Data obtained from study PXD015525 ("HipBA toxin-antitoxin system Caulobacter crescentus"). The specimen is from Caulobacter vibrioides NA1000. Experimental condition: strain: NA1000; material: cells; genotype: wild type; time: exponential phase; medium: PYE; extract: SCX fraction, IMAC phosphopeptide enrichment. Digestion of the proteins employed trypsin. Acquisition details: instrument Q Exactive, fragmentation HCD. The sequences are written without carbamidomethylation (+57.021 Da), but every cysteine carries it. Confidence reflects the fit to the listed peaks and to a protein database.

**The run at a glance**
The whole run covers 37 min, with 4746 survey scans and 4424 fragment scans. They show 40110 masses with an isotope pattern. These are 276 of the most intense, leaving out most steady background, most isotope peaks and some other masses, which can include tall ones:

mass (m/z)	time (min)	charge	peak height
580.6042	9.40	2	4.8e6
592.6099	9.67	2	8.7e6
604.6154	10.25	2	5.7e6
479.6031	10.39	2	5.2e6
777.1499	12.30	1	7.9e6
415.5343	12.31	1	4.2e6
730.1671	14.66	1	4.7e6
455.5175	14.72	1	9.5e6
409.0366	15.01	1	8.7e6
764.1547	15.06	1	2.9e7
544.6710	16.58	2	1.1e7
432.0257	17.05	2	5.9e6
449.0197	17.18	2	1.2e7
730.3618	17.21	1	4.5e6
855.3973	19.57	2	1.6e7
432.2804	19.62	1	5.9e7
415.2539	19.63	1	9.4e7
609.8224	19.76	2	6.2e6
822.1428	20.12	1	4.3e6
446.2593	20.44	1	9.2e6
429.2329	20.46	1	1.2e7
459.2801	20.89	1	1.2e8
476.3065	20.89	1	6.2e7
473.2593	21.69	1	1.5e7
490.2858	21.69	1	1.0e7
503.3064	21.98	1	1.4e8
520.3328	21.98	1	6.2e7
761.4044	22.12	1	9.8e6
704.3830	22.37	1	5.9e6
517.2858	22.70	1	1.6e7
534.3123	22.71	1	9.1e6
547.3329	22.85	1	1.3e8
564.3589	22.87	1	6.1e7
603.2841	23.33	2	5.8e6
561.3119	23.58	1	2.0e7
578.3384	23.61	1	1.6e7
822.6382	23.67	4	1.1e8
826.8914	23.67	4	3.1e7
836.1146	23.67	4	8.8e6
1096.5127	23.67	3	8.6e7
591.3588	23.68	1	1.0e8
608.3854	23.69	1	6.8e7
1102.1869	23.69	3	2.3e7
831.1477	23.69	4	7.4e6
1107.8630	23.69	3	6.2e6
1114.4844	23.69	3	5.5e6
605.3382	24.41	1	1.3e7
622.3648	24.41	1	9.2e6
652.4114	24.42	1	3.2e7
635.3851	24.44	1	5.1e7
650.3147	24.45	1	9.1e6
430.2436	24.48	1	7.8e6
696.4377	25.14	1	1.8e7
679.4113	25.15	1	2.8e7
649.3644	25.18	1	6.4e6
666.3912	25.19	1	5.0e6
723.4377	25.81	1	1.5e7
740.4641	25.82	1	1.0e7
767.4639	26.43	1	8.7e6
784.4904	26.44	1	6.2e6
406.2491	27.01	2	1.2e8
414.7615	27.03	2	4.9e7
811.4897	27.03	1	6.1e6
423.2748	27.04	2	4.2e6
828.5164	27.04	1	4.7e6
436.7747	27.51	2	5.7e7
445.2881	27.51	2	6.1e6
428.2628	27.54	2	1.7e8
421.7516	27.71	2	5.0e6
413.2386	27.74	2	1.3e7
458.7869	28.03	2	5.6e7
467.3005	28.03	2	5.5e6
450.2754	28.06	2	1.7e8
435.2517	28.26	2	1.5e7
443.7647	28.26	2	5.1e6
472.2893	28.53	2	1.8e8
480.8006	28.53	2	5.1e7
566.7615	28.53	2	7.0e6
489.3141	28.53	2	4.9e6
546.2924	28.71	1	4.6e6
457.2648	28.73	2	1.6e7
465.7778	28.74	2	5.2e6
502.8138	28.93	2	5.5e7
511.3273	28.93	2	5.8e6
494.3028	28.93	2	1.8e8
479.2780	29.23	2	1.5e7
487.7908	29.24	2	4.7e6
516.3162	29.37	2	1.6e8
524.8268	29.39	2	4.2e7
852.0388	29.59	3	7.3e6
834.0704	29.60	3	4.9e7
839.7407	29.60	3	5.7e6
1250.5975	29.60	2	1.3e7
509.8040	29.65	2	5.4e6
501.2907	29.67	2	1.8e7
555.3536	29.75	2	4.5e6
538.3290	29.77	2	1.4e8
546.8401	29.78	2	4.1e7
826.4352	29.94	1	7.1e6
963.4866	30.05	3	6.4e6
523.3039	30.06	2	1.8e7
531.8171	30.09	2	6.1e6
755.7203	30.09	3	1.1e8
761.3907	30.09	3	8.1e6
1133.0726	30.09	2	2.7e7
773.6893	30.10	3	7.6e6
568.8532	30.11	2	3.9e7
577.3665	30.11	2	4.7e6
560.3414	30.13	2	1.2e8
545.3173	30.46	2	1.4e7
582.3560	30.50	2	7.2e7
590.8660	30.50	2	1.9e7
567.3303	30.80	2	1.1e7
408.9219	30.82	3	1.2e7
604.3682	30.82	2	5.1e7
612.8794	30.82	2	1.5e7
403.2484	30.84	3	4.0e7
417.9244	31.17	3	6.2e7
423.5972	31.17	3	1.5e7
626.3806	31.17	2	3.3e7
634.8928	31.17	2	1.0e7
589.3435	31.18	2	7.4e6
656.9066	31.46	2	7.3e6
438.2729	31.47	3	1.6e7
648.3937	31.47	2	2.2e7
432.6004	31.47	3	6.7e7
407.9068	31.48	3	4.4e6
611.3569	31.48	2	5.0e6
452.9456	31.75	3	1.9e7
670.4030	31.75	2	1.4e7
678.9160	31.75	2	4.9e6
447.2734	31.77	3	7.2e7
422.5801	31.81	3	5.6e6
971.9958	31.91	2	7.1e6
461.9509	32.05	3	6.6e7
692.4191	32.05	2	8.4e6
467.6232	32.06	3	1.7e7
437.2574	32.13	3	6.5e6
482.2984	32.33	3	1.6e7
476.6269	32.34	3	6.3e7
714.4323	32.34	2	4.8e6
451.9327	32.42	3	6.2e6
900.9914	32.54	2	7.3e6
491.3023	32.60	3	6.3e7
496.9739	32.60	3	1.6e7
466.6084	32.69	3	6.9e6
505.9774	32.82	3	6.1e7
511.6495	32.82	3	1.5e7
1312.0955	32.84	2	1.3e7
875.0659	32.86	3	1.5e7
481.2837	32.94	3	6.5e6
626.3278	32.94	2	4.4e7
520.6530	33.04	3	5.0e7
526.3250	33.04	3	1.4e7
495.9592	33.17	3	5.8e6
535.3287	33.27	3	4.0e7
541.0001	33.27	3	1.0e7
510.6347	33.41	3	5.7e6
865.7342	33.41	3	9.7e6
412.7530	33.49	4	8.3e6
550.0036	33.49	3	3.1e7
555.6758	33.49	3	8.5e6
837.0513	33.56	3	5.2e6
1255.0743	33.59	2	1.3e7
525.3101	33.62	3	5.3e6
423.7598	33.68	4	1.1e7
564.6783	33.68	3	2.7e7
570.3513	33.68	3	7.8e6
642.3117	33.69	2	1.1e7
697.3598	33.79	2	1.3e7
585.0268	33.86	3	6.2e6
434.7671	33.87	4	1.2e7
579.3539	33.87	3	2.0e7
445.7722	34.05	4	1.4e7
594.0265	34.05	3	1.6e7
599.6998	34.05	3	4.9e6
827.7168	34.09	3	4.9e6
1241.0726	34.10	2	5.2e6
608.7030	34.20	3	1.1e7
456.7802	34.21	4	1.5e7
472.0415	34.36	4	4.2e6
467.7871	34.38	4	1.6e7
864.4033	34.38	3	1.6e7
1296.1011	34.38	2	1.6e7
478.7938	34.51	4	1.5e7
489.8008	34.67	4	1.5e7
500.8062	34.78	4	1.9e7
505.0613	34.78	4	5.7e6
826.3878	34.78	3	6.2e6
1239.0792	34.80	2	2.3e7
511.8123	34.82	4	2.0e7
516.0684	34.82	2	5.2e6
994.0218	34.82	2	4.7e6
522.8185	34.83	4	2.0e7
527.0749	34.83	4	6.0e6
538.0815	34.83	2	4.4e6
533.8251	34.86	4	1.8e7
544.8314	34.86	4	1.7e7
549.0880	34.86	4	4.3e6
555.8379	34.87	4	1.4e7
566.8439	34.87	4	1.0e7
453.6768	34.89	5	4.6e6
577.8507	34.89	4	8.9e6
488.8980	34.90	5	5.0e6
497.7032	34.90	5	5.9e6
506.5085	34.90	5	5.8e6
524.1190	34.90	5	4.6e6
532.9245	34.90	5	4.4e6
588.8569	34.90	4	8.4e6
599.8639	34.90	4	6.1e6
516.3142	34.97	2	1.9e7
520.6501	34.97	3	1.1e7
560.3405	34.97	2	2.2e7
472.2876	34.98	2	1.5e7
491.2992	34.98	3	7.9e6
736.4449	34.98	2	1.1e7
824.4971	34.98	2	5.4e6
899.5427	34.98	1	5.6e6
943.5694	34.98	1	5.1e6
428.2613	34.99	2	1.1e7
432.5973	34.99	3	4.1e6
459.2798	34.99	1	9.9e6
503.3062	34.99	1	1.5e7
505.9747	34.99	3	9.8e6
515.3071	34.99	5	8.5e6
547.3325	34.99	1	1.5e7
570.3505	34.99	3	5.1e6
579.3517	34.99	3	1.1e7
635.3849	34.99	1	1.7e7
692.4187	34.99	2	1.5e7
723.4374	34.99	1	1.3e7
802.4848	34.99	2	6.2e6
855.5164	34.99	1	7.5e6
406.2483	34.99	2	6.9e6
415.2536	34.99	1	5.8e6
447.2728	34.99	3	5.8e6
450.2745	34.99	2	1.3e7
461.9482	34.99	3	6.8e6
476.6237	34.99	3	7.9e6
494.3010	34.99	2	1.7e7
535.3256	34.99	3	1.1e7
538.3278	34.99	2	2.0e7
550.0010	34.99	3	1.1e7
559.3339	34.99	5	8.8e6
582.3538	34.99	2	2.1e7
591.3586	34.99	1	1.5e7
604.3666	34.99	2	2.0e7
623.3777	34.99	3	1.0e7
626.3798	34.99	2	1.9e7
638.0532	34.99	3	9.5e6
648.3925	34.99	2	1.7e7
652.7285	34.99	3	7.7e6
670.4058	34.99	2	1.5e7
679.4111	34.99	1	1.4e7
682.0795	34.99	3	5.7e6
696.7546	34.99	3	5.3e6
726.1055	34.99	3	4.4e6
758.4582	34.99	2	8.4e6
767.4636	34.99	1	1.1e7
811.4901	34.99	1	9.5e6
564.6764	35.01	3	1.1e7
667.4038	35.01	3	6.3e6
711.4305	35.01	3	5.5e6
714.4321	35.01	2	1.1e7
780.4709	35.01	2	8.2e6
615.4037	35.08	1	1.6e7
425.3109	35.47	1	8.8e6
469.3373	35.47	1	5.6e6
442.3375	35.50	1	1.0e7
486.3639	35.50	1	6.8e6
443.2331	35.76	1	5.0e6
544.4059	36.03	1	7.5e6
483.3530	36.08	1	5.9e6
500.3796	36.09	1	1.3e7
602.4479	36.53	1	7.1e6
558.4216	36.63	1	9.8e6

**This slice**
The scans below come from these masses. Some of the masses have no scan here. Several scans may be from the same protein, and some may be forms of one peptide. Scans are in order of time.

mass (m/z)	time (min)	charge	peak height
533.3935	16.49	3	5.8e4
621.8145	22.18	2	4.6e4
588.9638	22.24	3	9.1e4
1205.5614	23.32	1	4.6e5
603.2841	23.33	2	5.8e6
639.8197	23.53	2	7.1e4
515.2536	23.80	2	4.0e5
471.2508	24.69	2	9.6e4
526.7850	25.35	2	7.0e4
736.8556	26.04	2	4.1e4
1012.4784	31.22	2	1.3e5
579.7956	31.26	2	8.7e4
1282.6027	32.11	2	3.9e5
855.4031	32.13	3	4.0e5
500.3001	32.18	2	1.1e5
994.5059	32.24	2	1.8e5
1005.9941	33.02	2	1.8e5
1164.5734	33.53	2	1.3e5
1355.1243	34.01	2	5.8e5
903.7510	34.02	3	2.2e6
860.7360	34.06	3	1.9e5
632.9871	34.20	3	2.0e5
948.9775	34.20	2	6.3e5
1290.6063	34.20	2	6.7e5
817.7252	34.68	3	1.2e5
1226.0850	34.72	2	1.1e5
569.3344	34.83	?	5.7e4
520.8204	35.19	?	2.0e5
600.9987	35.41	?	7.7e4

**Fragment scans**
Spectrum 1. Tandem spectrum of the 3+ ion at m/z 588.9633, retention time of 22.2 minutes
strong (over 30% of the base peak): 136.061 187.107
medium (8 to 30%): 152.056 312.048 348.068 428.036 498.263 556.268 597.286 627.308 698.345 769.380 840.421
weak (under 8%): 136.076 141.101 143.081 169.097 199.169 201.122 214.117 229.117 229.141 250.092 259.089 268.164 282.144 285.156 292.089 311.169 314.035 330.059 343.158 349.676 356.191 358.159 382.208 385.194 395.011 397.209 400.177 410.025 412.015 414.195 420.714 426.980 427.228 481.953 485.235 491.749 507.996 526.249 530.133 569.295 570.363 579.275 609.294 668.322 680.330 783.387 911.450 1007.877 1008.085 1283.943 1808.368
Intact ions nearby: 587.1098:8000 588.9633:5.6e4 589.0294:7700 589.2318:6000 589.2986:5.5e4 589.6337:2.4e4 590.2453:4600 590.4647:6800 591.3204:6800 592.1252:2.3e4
Leading candidate: none found

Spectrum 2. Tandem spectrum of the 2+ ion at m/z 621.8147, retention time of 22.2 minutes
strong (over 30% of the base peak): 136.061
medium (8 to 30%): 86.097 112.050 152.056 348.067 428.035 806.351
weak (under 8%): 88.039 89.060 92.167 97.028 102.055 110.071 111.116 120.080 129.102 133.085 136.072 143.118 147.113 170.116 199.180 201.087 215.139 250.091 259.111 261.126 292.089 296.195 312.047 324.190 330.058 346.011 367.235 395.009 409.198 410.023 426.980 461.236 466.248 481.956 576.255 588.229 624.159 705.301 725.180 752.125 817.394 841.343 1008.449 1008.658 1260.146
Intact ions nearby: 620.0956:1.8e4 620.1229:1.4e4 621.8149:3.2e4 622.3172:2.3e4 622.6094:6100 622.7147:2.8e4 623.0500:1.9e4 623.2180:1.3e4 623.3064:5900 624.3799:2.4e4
Leading candidate: [Gln->pyro-Glu]-QVILTEDGQEK (highly likely, 90%)
Peaks accounted for: 147.11 y1 +K, 461.24 y4 +GQE, 576.26 y5 +D, 705.30 y6 +E, 806.35 y7 +T, 324.19 b3 +[Gln->pyro-Glu]-QVI, 129.10 y1-H2O, 296.20 a3, 86.10 L/I immonium, 88.04 D immonium, 102.06 E immonium

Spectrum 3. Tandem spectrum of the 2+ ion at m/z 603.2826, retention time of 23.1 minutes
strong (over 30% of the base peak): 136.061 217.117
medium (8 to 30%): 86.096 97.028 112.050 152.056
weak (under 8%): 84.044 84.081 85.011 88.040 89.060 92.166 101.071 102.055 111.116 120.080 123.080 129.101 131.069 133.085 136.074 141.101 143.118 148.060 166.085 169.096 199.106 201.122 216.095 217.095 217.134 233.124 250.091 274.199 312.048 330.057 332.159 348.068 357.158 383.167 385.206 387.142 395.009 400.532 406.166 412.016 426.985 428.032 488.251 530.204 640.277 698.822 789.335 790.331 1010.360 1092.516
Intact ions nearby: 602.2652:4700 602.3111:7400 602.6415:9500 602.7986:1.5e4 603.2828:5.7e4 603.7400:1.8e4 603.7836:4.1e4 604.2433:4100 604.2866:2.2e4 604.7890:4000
Leading candidate: SGAQGWAYPAPT (highly likely, 90%)
Peaks accounted for: 217.12 y2 +PT, 385.21 y4 +PA, 216.10 b3 +SGA, 102.06 y1-H2O, 199.11 y2-H2O, 383.17 b5-H2O, 640.28 b7-H2O, 332.16 int. AYP, 84.04 Q-NH3 immonium, 101.07 Q immonium, 136.07 Y immonium

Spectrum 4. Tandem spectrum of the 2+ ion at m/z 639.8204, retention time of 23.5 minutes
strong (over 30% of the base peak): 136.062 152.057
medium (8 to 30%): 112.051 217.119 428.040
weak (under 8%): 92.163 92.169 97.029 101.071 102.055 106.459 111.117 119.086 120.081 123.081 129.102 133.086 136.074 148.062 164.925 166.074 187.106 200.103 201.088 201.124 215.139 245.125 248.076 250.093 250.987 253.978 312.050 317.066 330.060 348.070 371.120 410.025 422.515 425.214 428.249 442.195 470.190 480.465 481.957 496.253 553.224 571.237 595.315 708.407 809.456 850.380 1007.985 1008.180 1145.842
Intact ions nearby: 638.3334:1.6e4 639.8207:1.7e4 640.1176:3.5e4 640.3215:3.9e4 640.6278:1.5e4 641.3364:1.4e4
Leading candidate: [Gln->pyro-Glu]-QGSDVTLVAYSR (highly likely, 90%)
Peaks accounted for: 425.21 y3 +YSR, 496.25 y4 +A, 595.32 y5 +V, 708.41 y6 +L, 809.46 y7 +T, 371.12 b4, 470.19 b5 +V, 571.24 b6 +T, 245.13 y2-NH3, 553.22 b6-H2O, 442.20 a5, 101.07 Q immonium, 136.07 Y immonium

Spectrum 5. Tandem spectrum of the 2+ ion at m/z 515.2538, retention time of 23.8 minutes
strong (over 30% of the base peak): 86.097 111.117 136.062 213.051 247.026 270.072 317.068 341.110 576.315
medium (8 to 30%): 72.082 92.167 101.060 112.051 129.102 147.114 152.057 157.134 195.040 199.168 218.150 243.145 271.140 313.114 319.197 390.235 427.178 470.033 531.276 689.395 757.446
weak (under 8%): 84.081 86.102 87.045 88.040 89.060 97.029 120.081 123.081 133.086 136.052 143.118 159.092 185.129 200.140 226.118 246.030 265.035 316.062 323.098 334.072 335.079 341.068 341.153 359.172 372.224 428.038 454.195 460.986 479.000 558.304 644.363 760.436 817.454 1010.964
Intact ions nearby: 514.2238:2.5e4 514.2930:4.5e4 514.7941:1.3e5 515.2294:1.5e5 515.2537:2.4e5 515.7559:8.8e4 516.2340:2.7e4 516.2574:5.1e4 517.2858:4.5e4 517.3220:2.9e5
Leading candidate: DN[Ammonia-loss]GAIWATAK (more likely than not, 75%); else something unlisted (less likely, 25%)
Peaks accounted for: 147.11 y1 +K, 218.15 y2 +A, 319.20 y3 +T, 390.24 y4 +A, 576.32 y5 +W, 689.40 y6 +I, 760.44 y7 +A, 817.45 y8 +G, 213.05 b2 +DN[Ammonia-loss], 270.07 b3 +G, 341.11 b4 +A, 454.20 b5 +I, 129.10 y1-H2O, 200.14 y2-H2O, 372.22 y4-H2O, 558.30 y5-H2O, 195.04 b2-H2O, 323.10 b4-H2O, 88.04 a1, 313.11 a4, 157.13 int. AI-CO, 185.13 int. AI, 359.17 int. WAT, 84.08 K-NH3 immonium, 86.10 L/I immonium, 159.09 W immonium

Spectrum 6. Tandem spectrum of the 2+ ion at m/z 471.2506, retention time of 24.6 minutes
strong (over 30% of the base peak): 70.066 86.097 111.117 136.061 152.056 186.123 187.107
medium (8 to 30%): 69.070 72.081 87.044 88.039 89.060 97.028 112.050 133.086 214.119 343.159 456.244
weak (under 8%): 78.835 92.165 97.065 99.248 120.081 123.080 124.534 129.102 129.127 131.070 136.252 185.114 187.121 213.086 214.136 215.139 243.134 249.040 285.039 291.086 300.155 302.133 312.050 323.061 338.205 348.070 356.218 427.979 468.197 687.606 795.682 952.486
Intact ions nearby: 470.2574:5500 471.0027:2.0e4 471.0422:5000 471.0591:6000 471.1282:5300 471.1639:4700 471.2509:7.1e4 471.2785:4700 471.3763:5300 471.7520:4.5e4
Leading candidate: NVELLADPA (about even, 60%); else something unlisted (about even, 40%)
Peaks accounted for: 187.11 y2 +PA, 302.13 y3 +D, 214.12 b2 +NV, 343.16 b3 +E, 456.24 b4 +L, 186.12 a2, 213.09 int. DP, 215.14 int. EL-CO, 243.13 int. EL, 300.16 int. LAD, 338.21 int. ELL-H2O, 356.22 int. ELL, 70.07 P immonium, 72.08 V immonium, 86.10 L/I immonium, 88.04 D immonium

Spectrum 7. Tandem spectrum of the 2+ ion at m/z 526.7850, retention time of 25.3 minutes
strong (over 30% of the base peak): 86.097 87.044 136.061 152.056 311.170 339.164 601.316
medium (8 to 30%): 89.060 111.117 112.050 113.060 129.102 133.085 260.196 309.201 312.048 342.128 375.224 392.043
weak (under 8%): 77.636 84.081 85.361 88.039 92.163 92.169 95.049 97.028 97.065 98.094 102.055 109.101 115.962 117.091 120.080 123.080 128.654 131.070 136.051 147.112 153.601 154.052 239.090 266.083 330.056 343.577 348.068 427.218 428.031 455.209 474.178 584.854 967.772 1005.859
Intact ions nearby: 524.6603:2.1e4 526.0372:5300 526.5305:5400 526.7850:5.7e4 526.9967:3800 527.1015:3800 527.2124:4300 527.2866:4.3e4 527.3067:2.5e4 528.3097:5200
Leading candidate: [Gln->pyro-Glu]-QNIIPEDLK (highly likely, 95%)
Peaks accounted for: 147.11 y1 +K, 260.20 y2 +L, 375.22 y3 +D, 601.32 y5 +PE, 339.16 b3 +[Gln->pyro-Glu]-QNI, 129.10 y1-H2O, 311.17 a3, 342.13 int. PED, 455.21 int. IPED, 84.08 K-NH3 immonium, 86.10 L/I immonium, 88.04 D immonium, 102.06 E immonium

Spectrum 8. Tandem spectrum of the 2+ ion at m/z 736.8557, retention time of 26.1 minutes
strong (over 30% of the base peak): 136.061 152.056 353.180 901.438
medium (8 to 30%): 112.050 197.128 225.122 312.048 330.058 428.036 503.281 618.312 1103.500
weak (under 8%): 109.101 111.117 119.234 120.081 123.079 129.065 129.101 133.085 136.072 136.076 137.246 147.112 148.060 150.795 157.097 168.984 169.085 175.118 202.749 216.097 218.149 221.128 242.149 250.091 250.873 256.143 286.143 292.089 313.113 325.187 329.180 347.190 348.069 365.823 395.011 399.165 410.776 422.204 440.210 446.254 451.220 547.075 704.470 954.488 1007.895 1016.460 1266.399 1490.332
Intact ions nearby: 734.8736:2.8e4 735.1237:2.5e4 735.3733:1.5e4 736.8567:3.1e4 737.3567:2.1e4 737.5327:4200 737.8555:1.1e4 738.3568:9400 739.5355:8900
Leading candidate: QLQSDPWDGVEAK (almost certain, 99%)
Peaks accounted for: 147.11 y1 +K, 218.15 y2 +A, 347.19 y3 +E, 446.25 y4 +V, 503.28 y5 +G, 618.31 y6 +D, 901.44 y8 +PW, 451.22 y8++, 1016.46 y9 +D, 1103.50 y10 +S, 242.15 b2 +QL, 129.10 y1-H2O, 329.18 y3-H2O, 225.12 b2-NH3, 353.18 b3-NH3, 440.21 b4-NH3, 399.17 int. DPW

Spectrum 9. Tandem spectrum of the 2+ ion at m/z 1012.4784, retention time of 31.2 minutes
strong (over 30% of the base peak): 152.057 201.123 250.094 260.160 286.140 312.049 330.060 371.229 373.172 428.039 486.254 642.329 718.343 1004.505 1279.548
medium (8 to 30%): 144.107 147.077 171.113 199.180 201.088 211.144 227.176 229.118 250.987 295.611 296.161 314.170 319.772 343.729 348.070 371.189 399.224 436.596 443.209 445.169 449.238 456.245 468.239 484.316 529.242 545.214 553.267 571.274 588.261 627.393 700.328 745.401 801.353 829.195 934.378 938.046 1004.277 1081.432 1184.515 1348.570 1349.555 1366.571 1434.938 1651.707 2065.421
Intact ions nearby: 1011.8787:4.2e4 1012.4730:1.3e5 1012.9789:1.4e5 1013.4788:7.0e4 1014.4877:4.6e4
Leading candidate: EAIEQFGSSDSGASLGDILGA (almost certain, 99%)
Peaks accounted for: 147.08 y2 +GA, 260.16 y3 +L, 745.40 y8, 201.09 b2 +EA, 314.17 b3 +I, 443.21 b4 +E, 571.27 b5 +Q, 718.34 b6 +F, 1279.55 b13, 1366.57 b14 +S, 1651.71 b17 +LGD, 296.16 b3-H2O, 553.27 b5-H2O, 700.33 b6-H2O, 1348.57 b14-H2O, 1349.56 b14-NH3, 286.14 int. LGD, 373.17 int. SLGD, 399.22 int. LGDI

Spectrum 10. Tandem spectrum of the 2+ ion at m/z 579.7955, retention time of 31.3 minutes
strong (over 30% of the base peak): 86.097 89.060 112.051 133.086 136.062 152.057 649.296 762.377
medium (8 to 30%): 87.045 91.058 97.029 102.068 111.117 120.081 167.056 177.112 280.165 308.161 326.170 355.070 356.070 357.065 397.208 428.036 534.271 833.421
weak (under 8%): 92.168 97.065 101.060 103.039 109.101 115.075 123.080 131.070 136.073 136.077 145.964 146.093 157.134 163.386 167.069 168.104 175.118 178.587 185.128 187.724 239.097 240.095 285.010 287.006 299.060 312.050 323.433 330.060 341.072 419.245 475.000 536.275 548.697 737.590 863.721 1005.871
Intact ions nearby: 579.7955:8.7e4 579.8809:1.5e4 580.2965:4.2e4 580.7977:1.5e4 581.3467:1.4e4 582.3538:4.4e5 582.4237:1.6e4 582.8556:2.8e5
Leading candidate: [Gln->pyro-Glu]-QTLALDDMLR (almost certain, 99%)
Peaks accounted for: 175.12 y1 +R, 419.25 y3 +ML, 534.27 y4 +D, 649.30 y5 +D, 762.38 y6 +L, 833.42 y7 +A, 326.17 b3 +[Gln->pyro-Glu]-QTL, 397.21 b4 +A, 308.16 b3-H2O, 86.10 L/I immonium

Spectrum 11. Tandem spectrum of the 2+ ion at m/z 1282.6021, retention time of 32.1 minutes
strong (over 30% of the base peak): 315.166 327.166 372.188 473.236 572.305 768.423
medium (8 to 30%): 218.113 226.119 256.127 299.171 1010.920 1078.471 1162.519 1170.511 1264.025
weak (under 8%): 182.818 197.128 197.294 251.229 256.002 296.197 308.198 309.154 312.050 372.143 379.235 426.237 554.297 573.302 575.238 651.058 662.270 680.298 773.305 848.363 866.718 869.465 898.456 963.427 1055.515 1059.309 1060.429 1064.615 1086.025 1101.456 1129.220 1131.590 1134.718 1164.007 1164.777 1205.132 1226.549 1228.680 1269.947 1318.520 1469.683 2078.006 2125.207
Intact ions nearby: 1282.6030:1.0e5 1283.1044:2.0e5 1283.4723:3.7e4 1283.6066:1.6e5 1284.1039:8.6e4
Leading candidate: SAVYDGSWTEWGGLADTPVVTGPAQ (highly likely, 90%)
Peaks accounted for: 218.11 y2 +AQ, 315.17 y3 +P, 372.19 y4 +G, 473.24 y5 +T, 572.31 y6 +V, 768.42 y8 +PV, 869.47 y9 +T, 554.30 y6-H2O, 575.24 b6-H2O, 662.27 b7-H2O, 848.36 b8-H2O, 197.13 int. PV, 226.12 int. GPA, 256.13 int. TGP, 296.20 int. PVV, 299.17 int. GGLA, 327.17 int. TGPA

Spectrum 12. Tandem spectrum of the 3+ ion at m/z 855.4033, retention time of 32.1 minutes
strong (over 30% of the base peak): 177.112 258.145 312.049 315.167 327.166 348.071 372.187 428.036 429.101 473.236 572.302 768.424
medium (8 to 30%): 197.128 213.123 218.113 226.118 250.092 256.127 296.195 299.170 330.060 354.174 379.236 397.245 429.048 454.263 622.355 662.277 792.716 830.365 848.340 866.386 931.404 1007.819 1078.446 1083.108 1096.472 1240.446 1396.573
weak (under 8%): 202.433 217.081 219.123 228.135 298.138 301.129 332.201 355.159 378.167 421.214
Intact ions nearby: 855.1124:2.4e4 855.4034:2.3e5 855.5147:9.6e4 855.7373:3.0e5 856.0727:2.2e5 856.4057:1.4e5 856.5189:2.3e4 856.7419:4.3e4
The same neutral mass as scan 11, in a different charge state and at about the same time. Shared peaks include scan 11's y2, y3, y4, y5, y6 and y8.
Leading candidate: SAVYDGSWTEWGGLADTPVVTGPAQ (highly likely, 90%)
Peaks accounted for: 218.11 y2 +AQ, 315.17 y3 +P, 372.19 y4 +G, 473.24 y5 +T, 572.30 y6 +V, 768.42 y8 +PV, 258.15 b3 +SAV, 421.21 b4 +Y, 1096.47 b10, 1396.57 b13 +WGG, 298.14 y3-NH3, 355.16 y4-NH3, 662.28 b7-H2O, 1078.45 b10-H2O, 197.13 int. PV, 217.08 int. DT, 226.12 int. GPA, 228.14 int. GGL, 256.13 int. TGP, 296.20 int. PVV, 299.17 int. GGLA, 301.13 int. WGG, 327.17 int. TGPA, 378.17 int. VYD, 397.25 int. TPVV, 454.26 int. PVVTG

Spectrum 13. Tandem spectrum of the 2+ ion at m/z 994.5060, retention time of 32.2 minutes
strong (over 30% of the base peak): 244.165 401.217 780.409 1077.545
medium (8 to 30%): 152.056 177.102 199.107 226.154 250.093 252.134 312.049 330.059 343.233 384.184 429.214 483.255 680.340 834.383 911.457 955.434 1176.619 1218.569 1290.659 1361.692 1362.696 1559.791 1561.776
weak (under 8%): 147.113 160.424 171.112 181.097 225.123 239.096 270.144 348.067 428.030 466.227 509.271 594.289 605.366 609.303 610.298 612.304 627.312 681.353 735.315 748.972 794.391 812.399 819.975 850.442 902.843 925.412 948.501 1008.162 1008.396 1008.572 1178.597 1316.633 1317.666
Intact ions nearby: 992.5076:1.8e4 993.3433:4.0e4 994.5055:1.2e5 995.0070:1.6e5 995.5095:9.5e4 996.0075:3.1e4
Leading candidate: [Gln->pyro-Glu]-QLGFPTANVEVEDYVVPK (almost certain, 99%)
Peaks accounted for: 147.11 y1 +K, 244.17 y2 +P, 343.23 y3 +V, 605.37 y5 +YV, 948.50 y8 +VED, 1077.55 y9 +E, 1176.62 y10 +V, 1290.66 y11 +N, 1361.69 y12 +A, 681.35 y12++, 1559.79 y14 +PT, 780.41 y14++, 225.12 b2 +[Gln->pyro-Glu]-QL, 429.21 b4 +GF, 627.31 b6 +PT, 812.40 b8 +AN, 911.46 b9 +V, 226.15 y2-H2O, 609.30 b6-H2O, 680.34 b7-H2O, 794.39 b8-H2O, 401.22 a4, 171.11 int. LG, 181.10 int. PT-H2O, 199.11 int. PT, 252.13 int. PTA-H2O, 270.14 int. PTA, 384.18 int. PTAN, 483.26 int. PTANV, 1362.70 y12 iso1

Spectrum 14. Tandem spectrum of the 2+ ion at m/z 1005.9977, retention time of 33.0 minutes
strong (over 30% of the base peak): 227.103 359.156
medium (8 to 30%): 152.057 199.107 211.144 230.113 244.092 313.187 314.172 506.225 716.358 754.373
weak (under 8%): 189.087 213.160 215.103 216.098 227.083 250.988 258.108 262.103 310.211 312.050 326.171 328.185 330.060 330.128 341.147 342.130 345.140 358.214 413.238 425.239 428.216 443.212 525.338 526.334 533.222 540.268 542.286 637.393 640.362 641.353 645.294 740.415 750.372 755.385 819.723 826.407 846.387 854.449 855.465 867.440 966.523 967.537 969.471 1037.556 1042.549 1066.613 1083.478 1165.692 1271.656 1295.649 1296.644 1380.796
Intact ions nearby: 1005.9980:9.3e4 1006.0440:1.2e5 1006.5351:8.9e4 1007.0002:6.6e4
Leading candidate: IVDPLVDDVAEEPLFPEN (almost certain, 99%)
Peaks accounted for: 262.10 y2 +EN, 359.16 y3 +P, 506.23 y4 +F, 716.36 y6 +PL, 213.16 b2 +IV, 328.19 b3 +D, 425.24 b4 +P, 637.39 b6 +LV, 867.44 b8 +DD, 966.52 b9 +V, 1037.56 b10 +A, 1295.65 b12 +EE, 244.09 y2-H2O, 341.15 y3-H2O, 342.13 y3-NH3, 199.11 int. EP-CO, 211.14 int. PL, 215.10 int. VD, 227.10 int. EP, 310.21 int. PLV, 326.17 int. DPL, 330.13 int. VDD, 358.21 int. PLF, 443.21 int. LVDD, 540.27 int. PLVDD, 1296.64 b12 iso1

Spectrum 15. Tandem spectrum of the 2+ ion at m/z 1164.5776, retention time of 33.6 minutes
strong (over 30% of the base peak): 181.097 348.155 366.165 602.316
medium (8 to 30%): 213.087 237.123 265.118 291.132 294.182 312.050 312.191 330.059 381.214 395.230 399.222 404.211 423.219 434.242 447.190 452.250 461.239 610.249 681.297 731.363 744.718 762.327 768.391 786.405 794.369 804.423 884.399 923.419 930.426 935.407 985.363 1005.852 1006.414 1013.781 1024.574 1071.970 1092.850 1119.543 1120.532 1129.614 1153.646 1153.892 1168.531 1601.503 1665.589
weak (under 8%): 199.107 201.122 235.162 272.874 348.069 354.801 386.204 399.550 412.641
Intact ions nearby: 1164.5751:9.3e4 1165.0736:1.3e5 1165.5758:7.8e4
Leading candidate: TYTLPDLPYAYDALEPTISAN (highly likely, 90%)
Peaks accounted for: 291.13 y3 +SAN, 404.21 y4 +I, 602.32 y6 +PT, 731.36 y7 +E, 265.12 b2 +TY, 366.17 b3 +T, 804.42 b7, 386.20 y4-H2O, 348.16 b3-H2O, 461.24 b4-H2O, 786.41 b7-H2O, 237.12 a2, 294.18 int. TLP-H2O, 312.19 int. TLP, 399.22 int. PTIS, 610.25 int. PYAYD

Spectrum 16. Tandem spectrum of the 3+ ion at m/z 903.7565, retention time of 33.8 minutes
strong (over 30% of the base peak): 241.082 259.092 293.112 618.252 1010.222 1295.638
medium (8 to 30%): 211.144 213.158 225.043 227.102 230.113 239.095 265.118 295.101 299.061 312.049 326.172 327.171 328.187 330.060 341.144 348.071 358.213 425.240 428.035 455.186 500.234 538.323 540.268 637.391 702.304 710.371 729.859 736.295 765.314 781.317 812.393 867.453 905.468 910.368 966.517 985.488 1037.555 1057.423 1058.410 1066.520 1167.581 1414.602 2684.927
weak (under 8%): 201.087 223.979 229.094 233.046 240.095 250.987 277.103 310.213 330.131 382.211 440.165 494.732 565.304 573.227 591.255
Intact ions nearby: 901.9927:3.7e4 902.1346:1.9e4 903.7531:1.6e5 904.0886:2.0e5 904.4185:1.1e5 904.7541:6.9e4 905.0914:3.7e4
Against scan 14, the neutral mass is about 698.27 Da heavier. The peaks in common include that scan's b2, b3, b4, b6, b8, b9, b10 and b12. Shifted by that mass: that scan's y3 to 1057.42 (y8 here), y6 to 1414.60 (y11 here).
Leading candidate: IVDPLVDDVAEEPLFPENNYYEE (almost certain, 99%)
Peaks accounted for: 277.10 y2 +EE, 440.17 y3 +Y, 1057.42 y8, 1414.60 y11 +PLF, 213.16 b2 +IV, 328.19 b3 +D, 425.24 b4 +P, 538.32 b5 +L, 637.39 b6 +V, 867.45 b8 +DD, 966.52 b9 +V, 1037.56 b10 +A, 1295.64 b12 +EE, 259.09 y2-H2O, 310.21 int. PLV, 326.17 int. DPL, 330.13 int. VDD, 341.14 int. PEN, 358.21 int. PLF, 455.19 int. PENN, 540.27 int. PLVDD, 618.25 int. PENNY, 781.32 int. PENNYY

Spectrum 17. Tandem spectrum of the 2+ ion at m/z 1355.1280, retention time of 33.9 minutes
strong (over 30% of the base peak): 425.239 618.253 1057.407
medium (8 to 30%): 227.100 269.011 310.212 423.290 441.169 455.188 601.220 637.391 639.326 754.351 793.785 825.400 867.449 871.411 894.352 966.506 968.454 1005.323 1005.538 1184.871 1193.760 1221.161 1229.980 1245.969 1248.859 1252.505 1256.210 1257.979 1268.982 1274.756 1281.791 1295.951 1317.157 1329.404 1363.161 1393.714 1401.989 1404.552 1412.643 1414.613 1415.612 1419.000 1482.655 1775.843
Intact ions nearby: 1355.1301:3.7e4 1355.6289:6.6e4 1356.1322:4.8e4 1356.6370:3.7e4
Same neutral mass as scan 16, at another charge and at about the same time. Shared peaks include scan 16's b4, b6, b8, b9, y8 and y11.
Leading candidate: IVDPLVDDVAEEPLFPENNYYEE (highly likely, 90%)
Peaks accounted for: 1057.41 y8, 1414.61 y11 +PLF, 425.24 b4, 637.39 b6 +LV, 867.45 b8 +DD, 966.51 b9 +V, 310.21 int. PLV, 455.19 int. PENN, 618.25 int. PENNY, 1415.61 y11 iso1

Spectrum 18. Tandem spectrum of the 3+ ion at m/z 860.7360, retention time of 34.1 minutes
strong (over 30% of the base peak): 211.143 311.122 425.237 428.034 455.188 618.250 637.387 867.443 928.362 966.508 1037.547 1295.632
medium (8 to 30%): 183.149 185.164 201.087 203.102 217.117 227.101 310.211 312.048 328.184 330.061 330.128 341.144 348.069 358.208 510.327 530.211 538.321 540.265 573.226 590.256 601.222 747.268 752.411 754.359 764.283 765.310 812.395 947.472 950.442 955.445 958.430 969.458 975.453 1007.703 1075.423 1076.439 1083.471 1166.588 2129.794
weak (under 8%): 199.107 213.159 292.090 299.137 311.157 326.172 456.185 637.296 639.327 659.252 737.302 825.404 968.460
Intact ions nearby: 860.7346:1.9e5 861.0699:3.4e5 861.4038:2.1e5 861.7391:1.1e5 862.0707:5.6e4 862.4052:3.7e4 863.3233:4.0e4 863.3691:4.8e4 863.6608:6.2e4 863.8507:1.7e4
Compared with scan 17, this peptide measures about 129.06 Da lighter. The peaks in common include scan 17's b4, b6, b8 and b9. Shifted by that mass: scan 17's y8 to 928.36 (y7 here).
Leading candidate: IVDPLVDDVAEEPLFPENNYYE (almost certain, 99%)
Peaks accounted for: 311.12 y2 +YE, 928.36 y7, 1075.42 y8 +F, 213.16 b2 +IV, 328.18 b3 +D, 425.24 b4 +P, 538.32 b5 +L, 637.39 b6 +V, 752.41 b7 +D, 867.44 b8 +D, 966.51 b9 +V, 1037.55 b10 +A, 1166.59 b11 +E, 1295.63 b12 +E, 185.16 a2, 510.33 a5, 310.21 int. PLV, 326.17 int. DPL, 330.13 int. VDD, 341.14 int. PEN, 358.21 int. PLF, 455.19 int. PENN, 540.27 int. PLVDD, 618.25 int. PENNY, 639.33 int. PLVDDV

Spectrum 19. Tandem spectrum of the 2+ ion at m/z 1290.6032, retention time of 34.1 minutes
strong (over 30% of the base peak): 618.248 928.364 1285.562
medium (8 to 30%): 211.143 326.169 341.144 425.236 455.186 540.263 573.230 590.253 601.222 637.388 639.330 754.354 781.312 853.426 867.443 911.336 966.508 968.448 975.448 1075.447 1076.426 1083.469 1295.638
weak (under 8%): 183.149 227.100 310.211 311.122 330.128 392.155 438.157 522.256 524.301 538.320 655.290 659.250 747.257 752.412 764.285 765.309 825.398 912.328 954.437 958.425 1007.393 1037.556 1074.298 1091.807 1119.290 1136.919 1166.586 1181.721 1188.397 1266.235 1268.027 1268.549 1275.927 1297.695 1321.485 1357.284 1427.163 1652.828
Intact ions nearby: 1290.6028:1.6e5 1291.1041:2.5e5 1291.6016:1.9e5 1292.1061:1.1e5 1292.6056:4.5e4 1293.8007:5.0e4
Same neutral mass as scan 18, at another charge and at about the same time. Shared peaks include that scan's b7, b8, b9, b10, b11, b12, y2 and y7.
Leading candidate: IVDPLVDDVAEEPLFPENNYYE (almost certain, 98%)
Peaks accounted for: 311.12 y2 +YE, 928.36 y7, 1285.56 y10 +PLF, 425.24 b4, 538.32 b5 +L, 637.39 b6 +V, 752.41 b7 +D, 867.44 b8 +D, 966.51 b9 +V, 1037.56 b10 +A, 1166.59 b11 +E, 1295.64 b12 +E, 1652.83 b15 +PLF, 911.34 y7-NH3, 1268.55 y10-NH3, 183.15 int. PL-CO, 211.14 int. PL, 227.10 int. EP, 310.21 int. PLV, 326.17 int. DPL, 330.13 int. VDD, 341.14 int. PEN, 392.16 int. NNY, 455.19 int. PENN, 540.26 int. PLVDD, 618.25 int. PENNY, 639.33 int. PLVDDV, 781.31 int. PENNYY

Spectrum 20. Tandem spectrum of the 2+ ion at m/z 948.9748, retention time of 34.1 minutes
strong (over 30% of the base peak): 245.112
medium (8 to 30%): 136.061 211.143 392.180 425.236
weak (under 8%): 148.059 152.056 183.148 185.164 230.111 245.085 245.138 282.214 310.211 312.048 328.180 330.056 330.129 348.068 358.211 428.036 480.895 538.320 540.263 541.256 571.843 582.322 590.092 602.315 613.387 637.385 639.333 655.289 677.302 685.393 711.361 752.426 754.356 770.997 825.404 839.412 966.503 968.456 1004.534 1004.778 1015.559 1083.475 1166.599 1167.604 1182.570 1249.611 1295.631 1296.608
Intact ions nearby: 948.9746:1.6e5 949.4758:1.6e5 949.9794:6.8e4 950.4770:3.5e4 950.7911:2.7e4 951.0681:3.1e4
Compared with scan 14, the neutral mass is about 114.05 Da lighter. The peaks in common include that scan's b3, b4, b6, b9 and b12. Moved by the same mass: scan 14's y2 to 148.06 (y1 here), y3 to 245.11 (y2 here), y4 to 392.18 (y3 here), y6 to 602.32 (y5 here).
Leading candidate: IVDPLVDDVAEEPLFPE (almost certain, 99%)
Peaks accounted for: 148.06 y1 +E, 245.11 y2 +P, 392.18 y3 +F, 602.32 y5 +PL, 328.18 b3 +IVD, 425.24 b4 +P, 538.32 b5 +L, 637.39 b6 +V, 966.50 b9 +DDV, 1166.60 b11 +AE, 1295.63 b12 +E, 185.16 a2, 183.15 int. PL-CO, 211.14 int. PL, 310.21 int. PLV, 330.13 int. VDD, 358.21 int. PLF, 540.26 int. PLVDD, 639.33 int. PLVDDV, 1167.60 b11 iso1

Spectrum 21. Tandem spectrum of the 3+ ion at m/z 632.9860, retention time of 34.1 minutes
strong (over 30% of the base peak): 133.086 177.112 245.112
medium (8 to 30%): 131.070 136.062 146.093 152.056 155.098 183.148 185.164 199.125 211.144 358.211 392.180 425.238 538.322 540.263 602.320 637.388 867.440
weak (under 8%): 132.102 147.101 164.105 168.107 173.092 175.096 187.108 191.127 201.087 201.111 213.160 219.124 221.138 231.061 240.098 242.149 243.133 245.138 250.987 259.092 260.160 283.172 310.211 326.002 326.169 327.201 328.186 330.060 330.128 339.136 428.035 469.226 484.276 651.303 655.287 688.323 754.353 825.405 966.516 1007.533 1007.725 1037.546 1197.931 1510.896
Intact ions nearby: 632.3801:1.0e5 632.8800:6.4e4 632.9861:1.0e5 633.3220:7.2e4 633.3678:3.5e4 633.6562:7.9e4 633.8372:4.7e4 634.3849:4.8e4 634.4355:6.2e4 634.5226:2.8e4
The same neutral mass as scan 20, in a different charge state and at about the same time. Recurring here: that scan's b3, b4, b5, b6, b9, y2, y3 and y5.
Leading candidate: IVDPLVDDVAEEPLFPE (almost certain, 99%)
Peaks accounted for: 245.11 y2 +PE, 392.18 y3 +F, 602.32 y5 +PL, 213.16 b2 +IV, 328.19 b3 +D, 425.24 b4 +P, 538.32 b5 +L, 637.39 b6 +V, 867.44 b8 +DD, 966.52 b9 +V, 1037.55 b10 +A, 185.16 a2, 310.21 int. PLV, 326.17 int. DPL, 330.13 int. VDD, 358.21 int. PLF, 469.23 int. EEPL, 540.26 int. PLVDD

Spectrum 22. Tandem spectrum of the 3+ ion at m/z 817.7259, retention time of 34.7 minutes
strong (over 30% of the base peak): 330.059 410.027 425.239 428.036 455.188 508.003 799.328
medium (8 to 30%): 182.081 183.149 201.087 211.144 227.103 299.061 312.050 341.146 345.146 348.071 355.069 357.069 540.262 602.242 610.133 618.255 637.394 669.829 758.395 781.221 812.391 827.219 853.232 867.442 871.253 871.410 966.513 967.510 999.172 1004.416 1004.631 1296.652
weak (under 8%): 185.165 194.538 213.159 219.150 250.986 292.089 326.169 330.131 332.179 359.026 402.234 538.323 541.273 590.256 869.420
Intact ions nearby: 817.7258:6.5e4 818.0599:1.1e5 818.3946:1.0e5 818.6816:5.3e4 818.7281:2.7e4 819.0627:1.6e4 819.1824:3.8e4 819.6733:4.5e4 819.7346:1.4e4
Compared with scan 18, this peptide measures about 129.03 Da lighter. Shared peaks include scan 18's b2, b4, b5, b6, b8 and b9. Moved by the same mass: scan 18's y7 to 799.33 (y6 here).
Leading candidate: IVDPLVDDVAEEPLFPENNYY (highly likely, 90%)
Peaks accounted for: 182.08 y1 +Y, 345.15 y2 +Y, 799.33 y6, 213.16 b2 +IV, 425.24 b4 +DP, 538.32 b5 +L, 637.39 b6 +V, 867.44 b8 +DD, 966.51 b9 +V, 185.17 a2, 326.17 int. DPL, 330.13 int. VDD, 341.15 int. PEN, 455.19 int. PENN, 540.26 int. PLVDD, 618.26 int. PENNY, 967.51 b9 iso1

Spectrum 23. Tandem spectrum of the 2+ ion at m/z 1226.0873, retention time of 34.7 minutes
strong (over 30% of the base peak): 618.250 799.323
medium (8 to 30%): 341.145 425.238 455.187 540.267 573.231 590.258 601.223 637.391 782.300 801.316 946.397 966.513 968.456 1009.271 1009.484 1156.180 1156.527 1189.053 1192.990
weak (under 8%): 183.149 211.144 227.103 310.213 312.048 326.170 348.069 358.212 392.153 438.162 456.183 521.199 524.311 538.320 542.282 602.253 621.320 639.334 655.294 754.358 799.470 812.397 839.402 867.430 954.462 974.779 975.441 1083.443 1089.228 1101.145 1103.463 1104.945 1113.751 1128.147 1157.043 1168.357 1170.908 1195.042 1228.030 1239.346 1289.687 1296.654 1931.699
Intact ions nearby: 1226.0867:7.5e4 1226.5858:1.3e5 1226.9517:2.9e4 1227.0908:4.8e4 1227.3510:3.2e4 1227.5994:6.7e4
The same neutral mass as scan 22, at another charge and at about the same time. Recurring here: scan 22's b4, b5, b6, b8, b9 and y6.
Leading candidate: IVDPLVDDVAEEPLFPENNYY (highly likely, 90%)
Peaks accounted for: 573.23 y4, 799.32 y6 +PE, 946.40 y7 +F, 1156.53 y9 +PL, 425.24 b4, 538.32 b5 +L, 637.39 b6 +V, 867.43 b8 +DD, 966.51 b9 +V, 782.30 y6-NH3, 310.21 int. PLV, 326.17 int. DPL, 341.15 int. PEN, 358.21 int. PLF, 392.15 int. NNY, 455.19 int. PENN, 521.20 int. ENNY, 540.27 int. PLVDD, 618.25 int. PENNY, 639.33 int. PLVDDV

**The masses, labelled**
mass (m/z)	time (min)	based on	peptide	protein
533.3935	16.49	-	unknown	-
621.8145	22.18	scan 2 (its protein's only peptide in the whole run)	[Gln->pyro-Glu]-QVILTEDGQEK	secA (rests on one peptide)
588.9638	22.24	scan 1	unknown	-
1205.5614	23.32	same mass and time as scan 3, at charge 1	SGAQGWAYPAPT	Superoxide dismutase (A0A0H3CDZ7)
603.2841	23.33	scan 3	SGAQGWAYPAPT	Superoxide dismutase (A0A0H3CDZ7)
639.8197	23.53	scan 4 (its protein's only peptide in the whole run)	[Gln->pyro-Glu]-QGSDVTLVAYSR	Pyruvate dehydrogenase E1 component subunit beta (A0A0H3C950) (rests on one peptide)
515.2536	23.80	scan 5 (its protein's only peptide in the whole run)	DN[Ammonia-loss]GAIWATAK (uncertain)	fljM (or a close relative), if the peptide is right (rests on one peptide)
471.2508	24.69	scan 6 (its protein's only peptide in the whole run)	NVELLADPA (uncertain)	Competence/damage-inducible protein CinA (A0A0H3CBF9), if the peptide is right (rests on one peptide)
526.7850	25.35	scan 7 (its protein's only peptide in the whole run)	[Gln->pyro-Glu]-QNIIPEDLK	N-acyl-L-amino acid amidohydrolase (A0A0H3C9C6) (rests on one peptide)
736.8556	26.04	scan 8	QLQSDPWDGVEAK	30S ribosomal protein S1 (A0A0H3CCW5)
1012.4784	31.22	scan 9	EAIEQFGSSDSGASLGDILGA	30S ribosomal protein S1 (A0A0H3CCW5)
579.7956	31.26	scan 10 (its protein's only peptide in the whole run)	[Gln->pyro-Glu]-QTLALDDMLR	TonB dependent receptor (A0A0H3CDK2) (rests on one peptide)
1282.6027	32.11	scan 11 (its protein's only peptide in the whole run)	SAVYDGSWTEWGGLADTPVVTGPAQ	3-mercaptopyruvate sulfurtransferase (A0A0H3C879) (rests on one peptide)
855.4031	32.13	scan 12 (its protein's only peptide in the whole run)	SAVYDGSWTEWGGLADTPVVTGPAQ	3-mercaptopyruvate sulfurtransferase (A0A0H3C879) (rests on one peptide)
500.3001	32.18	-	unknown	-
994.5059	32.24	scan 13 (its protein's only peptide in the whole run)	[Gln->pyro-Glu]-QLGFPTANVEVEDYVVPK	Riboflavin biosynthesis protein (A0A0H3C659) (rests on one peptide)
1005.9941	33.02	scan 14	IVDPLVDDVAEEPLFPEN	ftsZ
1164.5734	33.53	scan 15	TYTLPDLPYAYDALEPTISAN	Superoxide dismutase (A0A0H3CDZ7)
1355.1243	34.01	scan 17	IVDPLVDDVAEEPLFPENNYYEE	ftsZ
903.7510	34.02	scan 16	IVDPLVDDVAEEPLFPENNYYEE	ftsZ
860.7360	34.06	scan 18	IVDPLVDDVAEEPLFPENNYYE	ftsZ
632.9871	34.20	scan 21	IVDPLVDDVAEEPLFPE	ftsZ
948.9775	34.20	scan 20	IVDPLVDDVAEEPLFPE	ftsZ
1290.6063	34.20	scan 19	IVDPLVDDVAEEPLFPENNYYE	ftsZ
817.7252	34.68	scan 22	IVDPLVDDVAEEPLFPENNYY	ftsZ
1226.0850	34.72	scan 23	IVDPLVDDVAEEPLFPENNYY	ftsZ
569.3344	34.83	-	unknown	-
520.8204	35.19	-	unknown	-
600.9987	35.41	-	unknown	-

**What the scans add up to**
- Scans 3 and 15: 2 peptides of Superoxide dismutase (CCNA_03672, A0A0H3CDZ7). These scans cover residues 2-22 and 195-206 of its 206 residues.
- Scans 8 and 9: 2 peptides of 30S ribosomal protein S1 (CCNA_03702, A0A0H3CCW5). These scans cover residues 271-283 and 540-560 of its 569 residues.
- Scans 14, 16, 17, 18, 19, 20, 21, 22 and 23: 5 peptides of Cell division protein FtsZ (ftsZ, B8H080). These scans cover residues 420-442 of its 508 residues.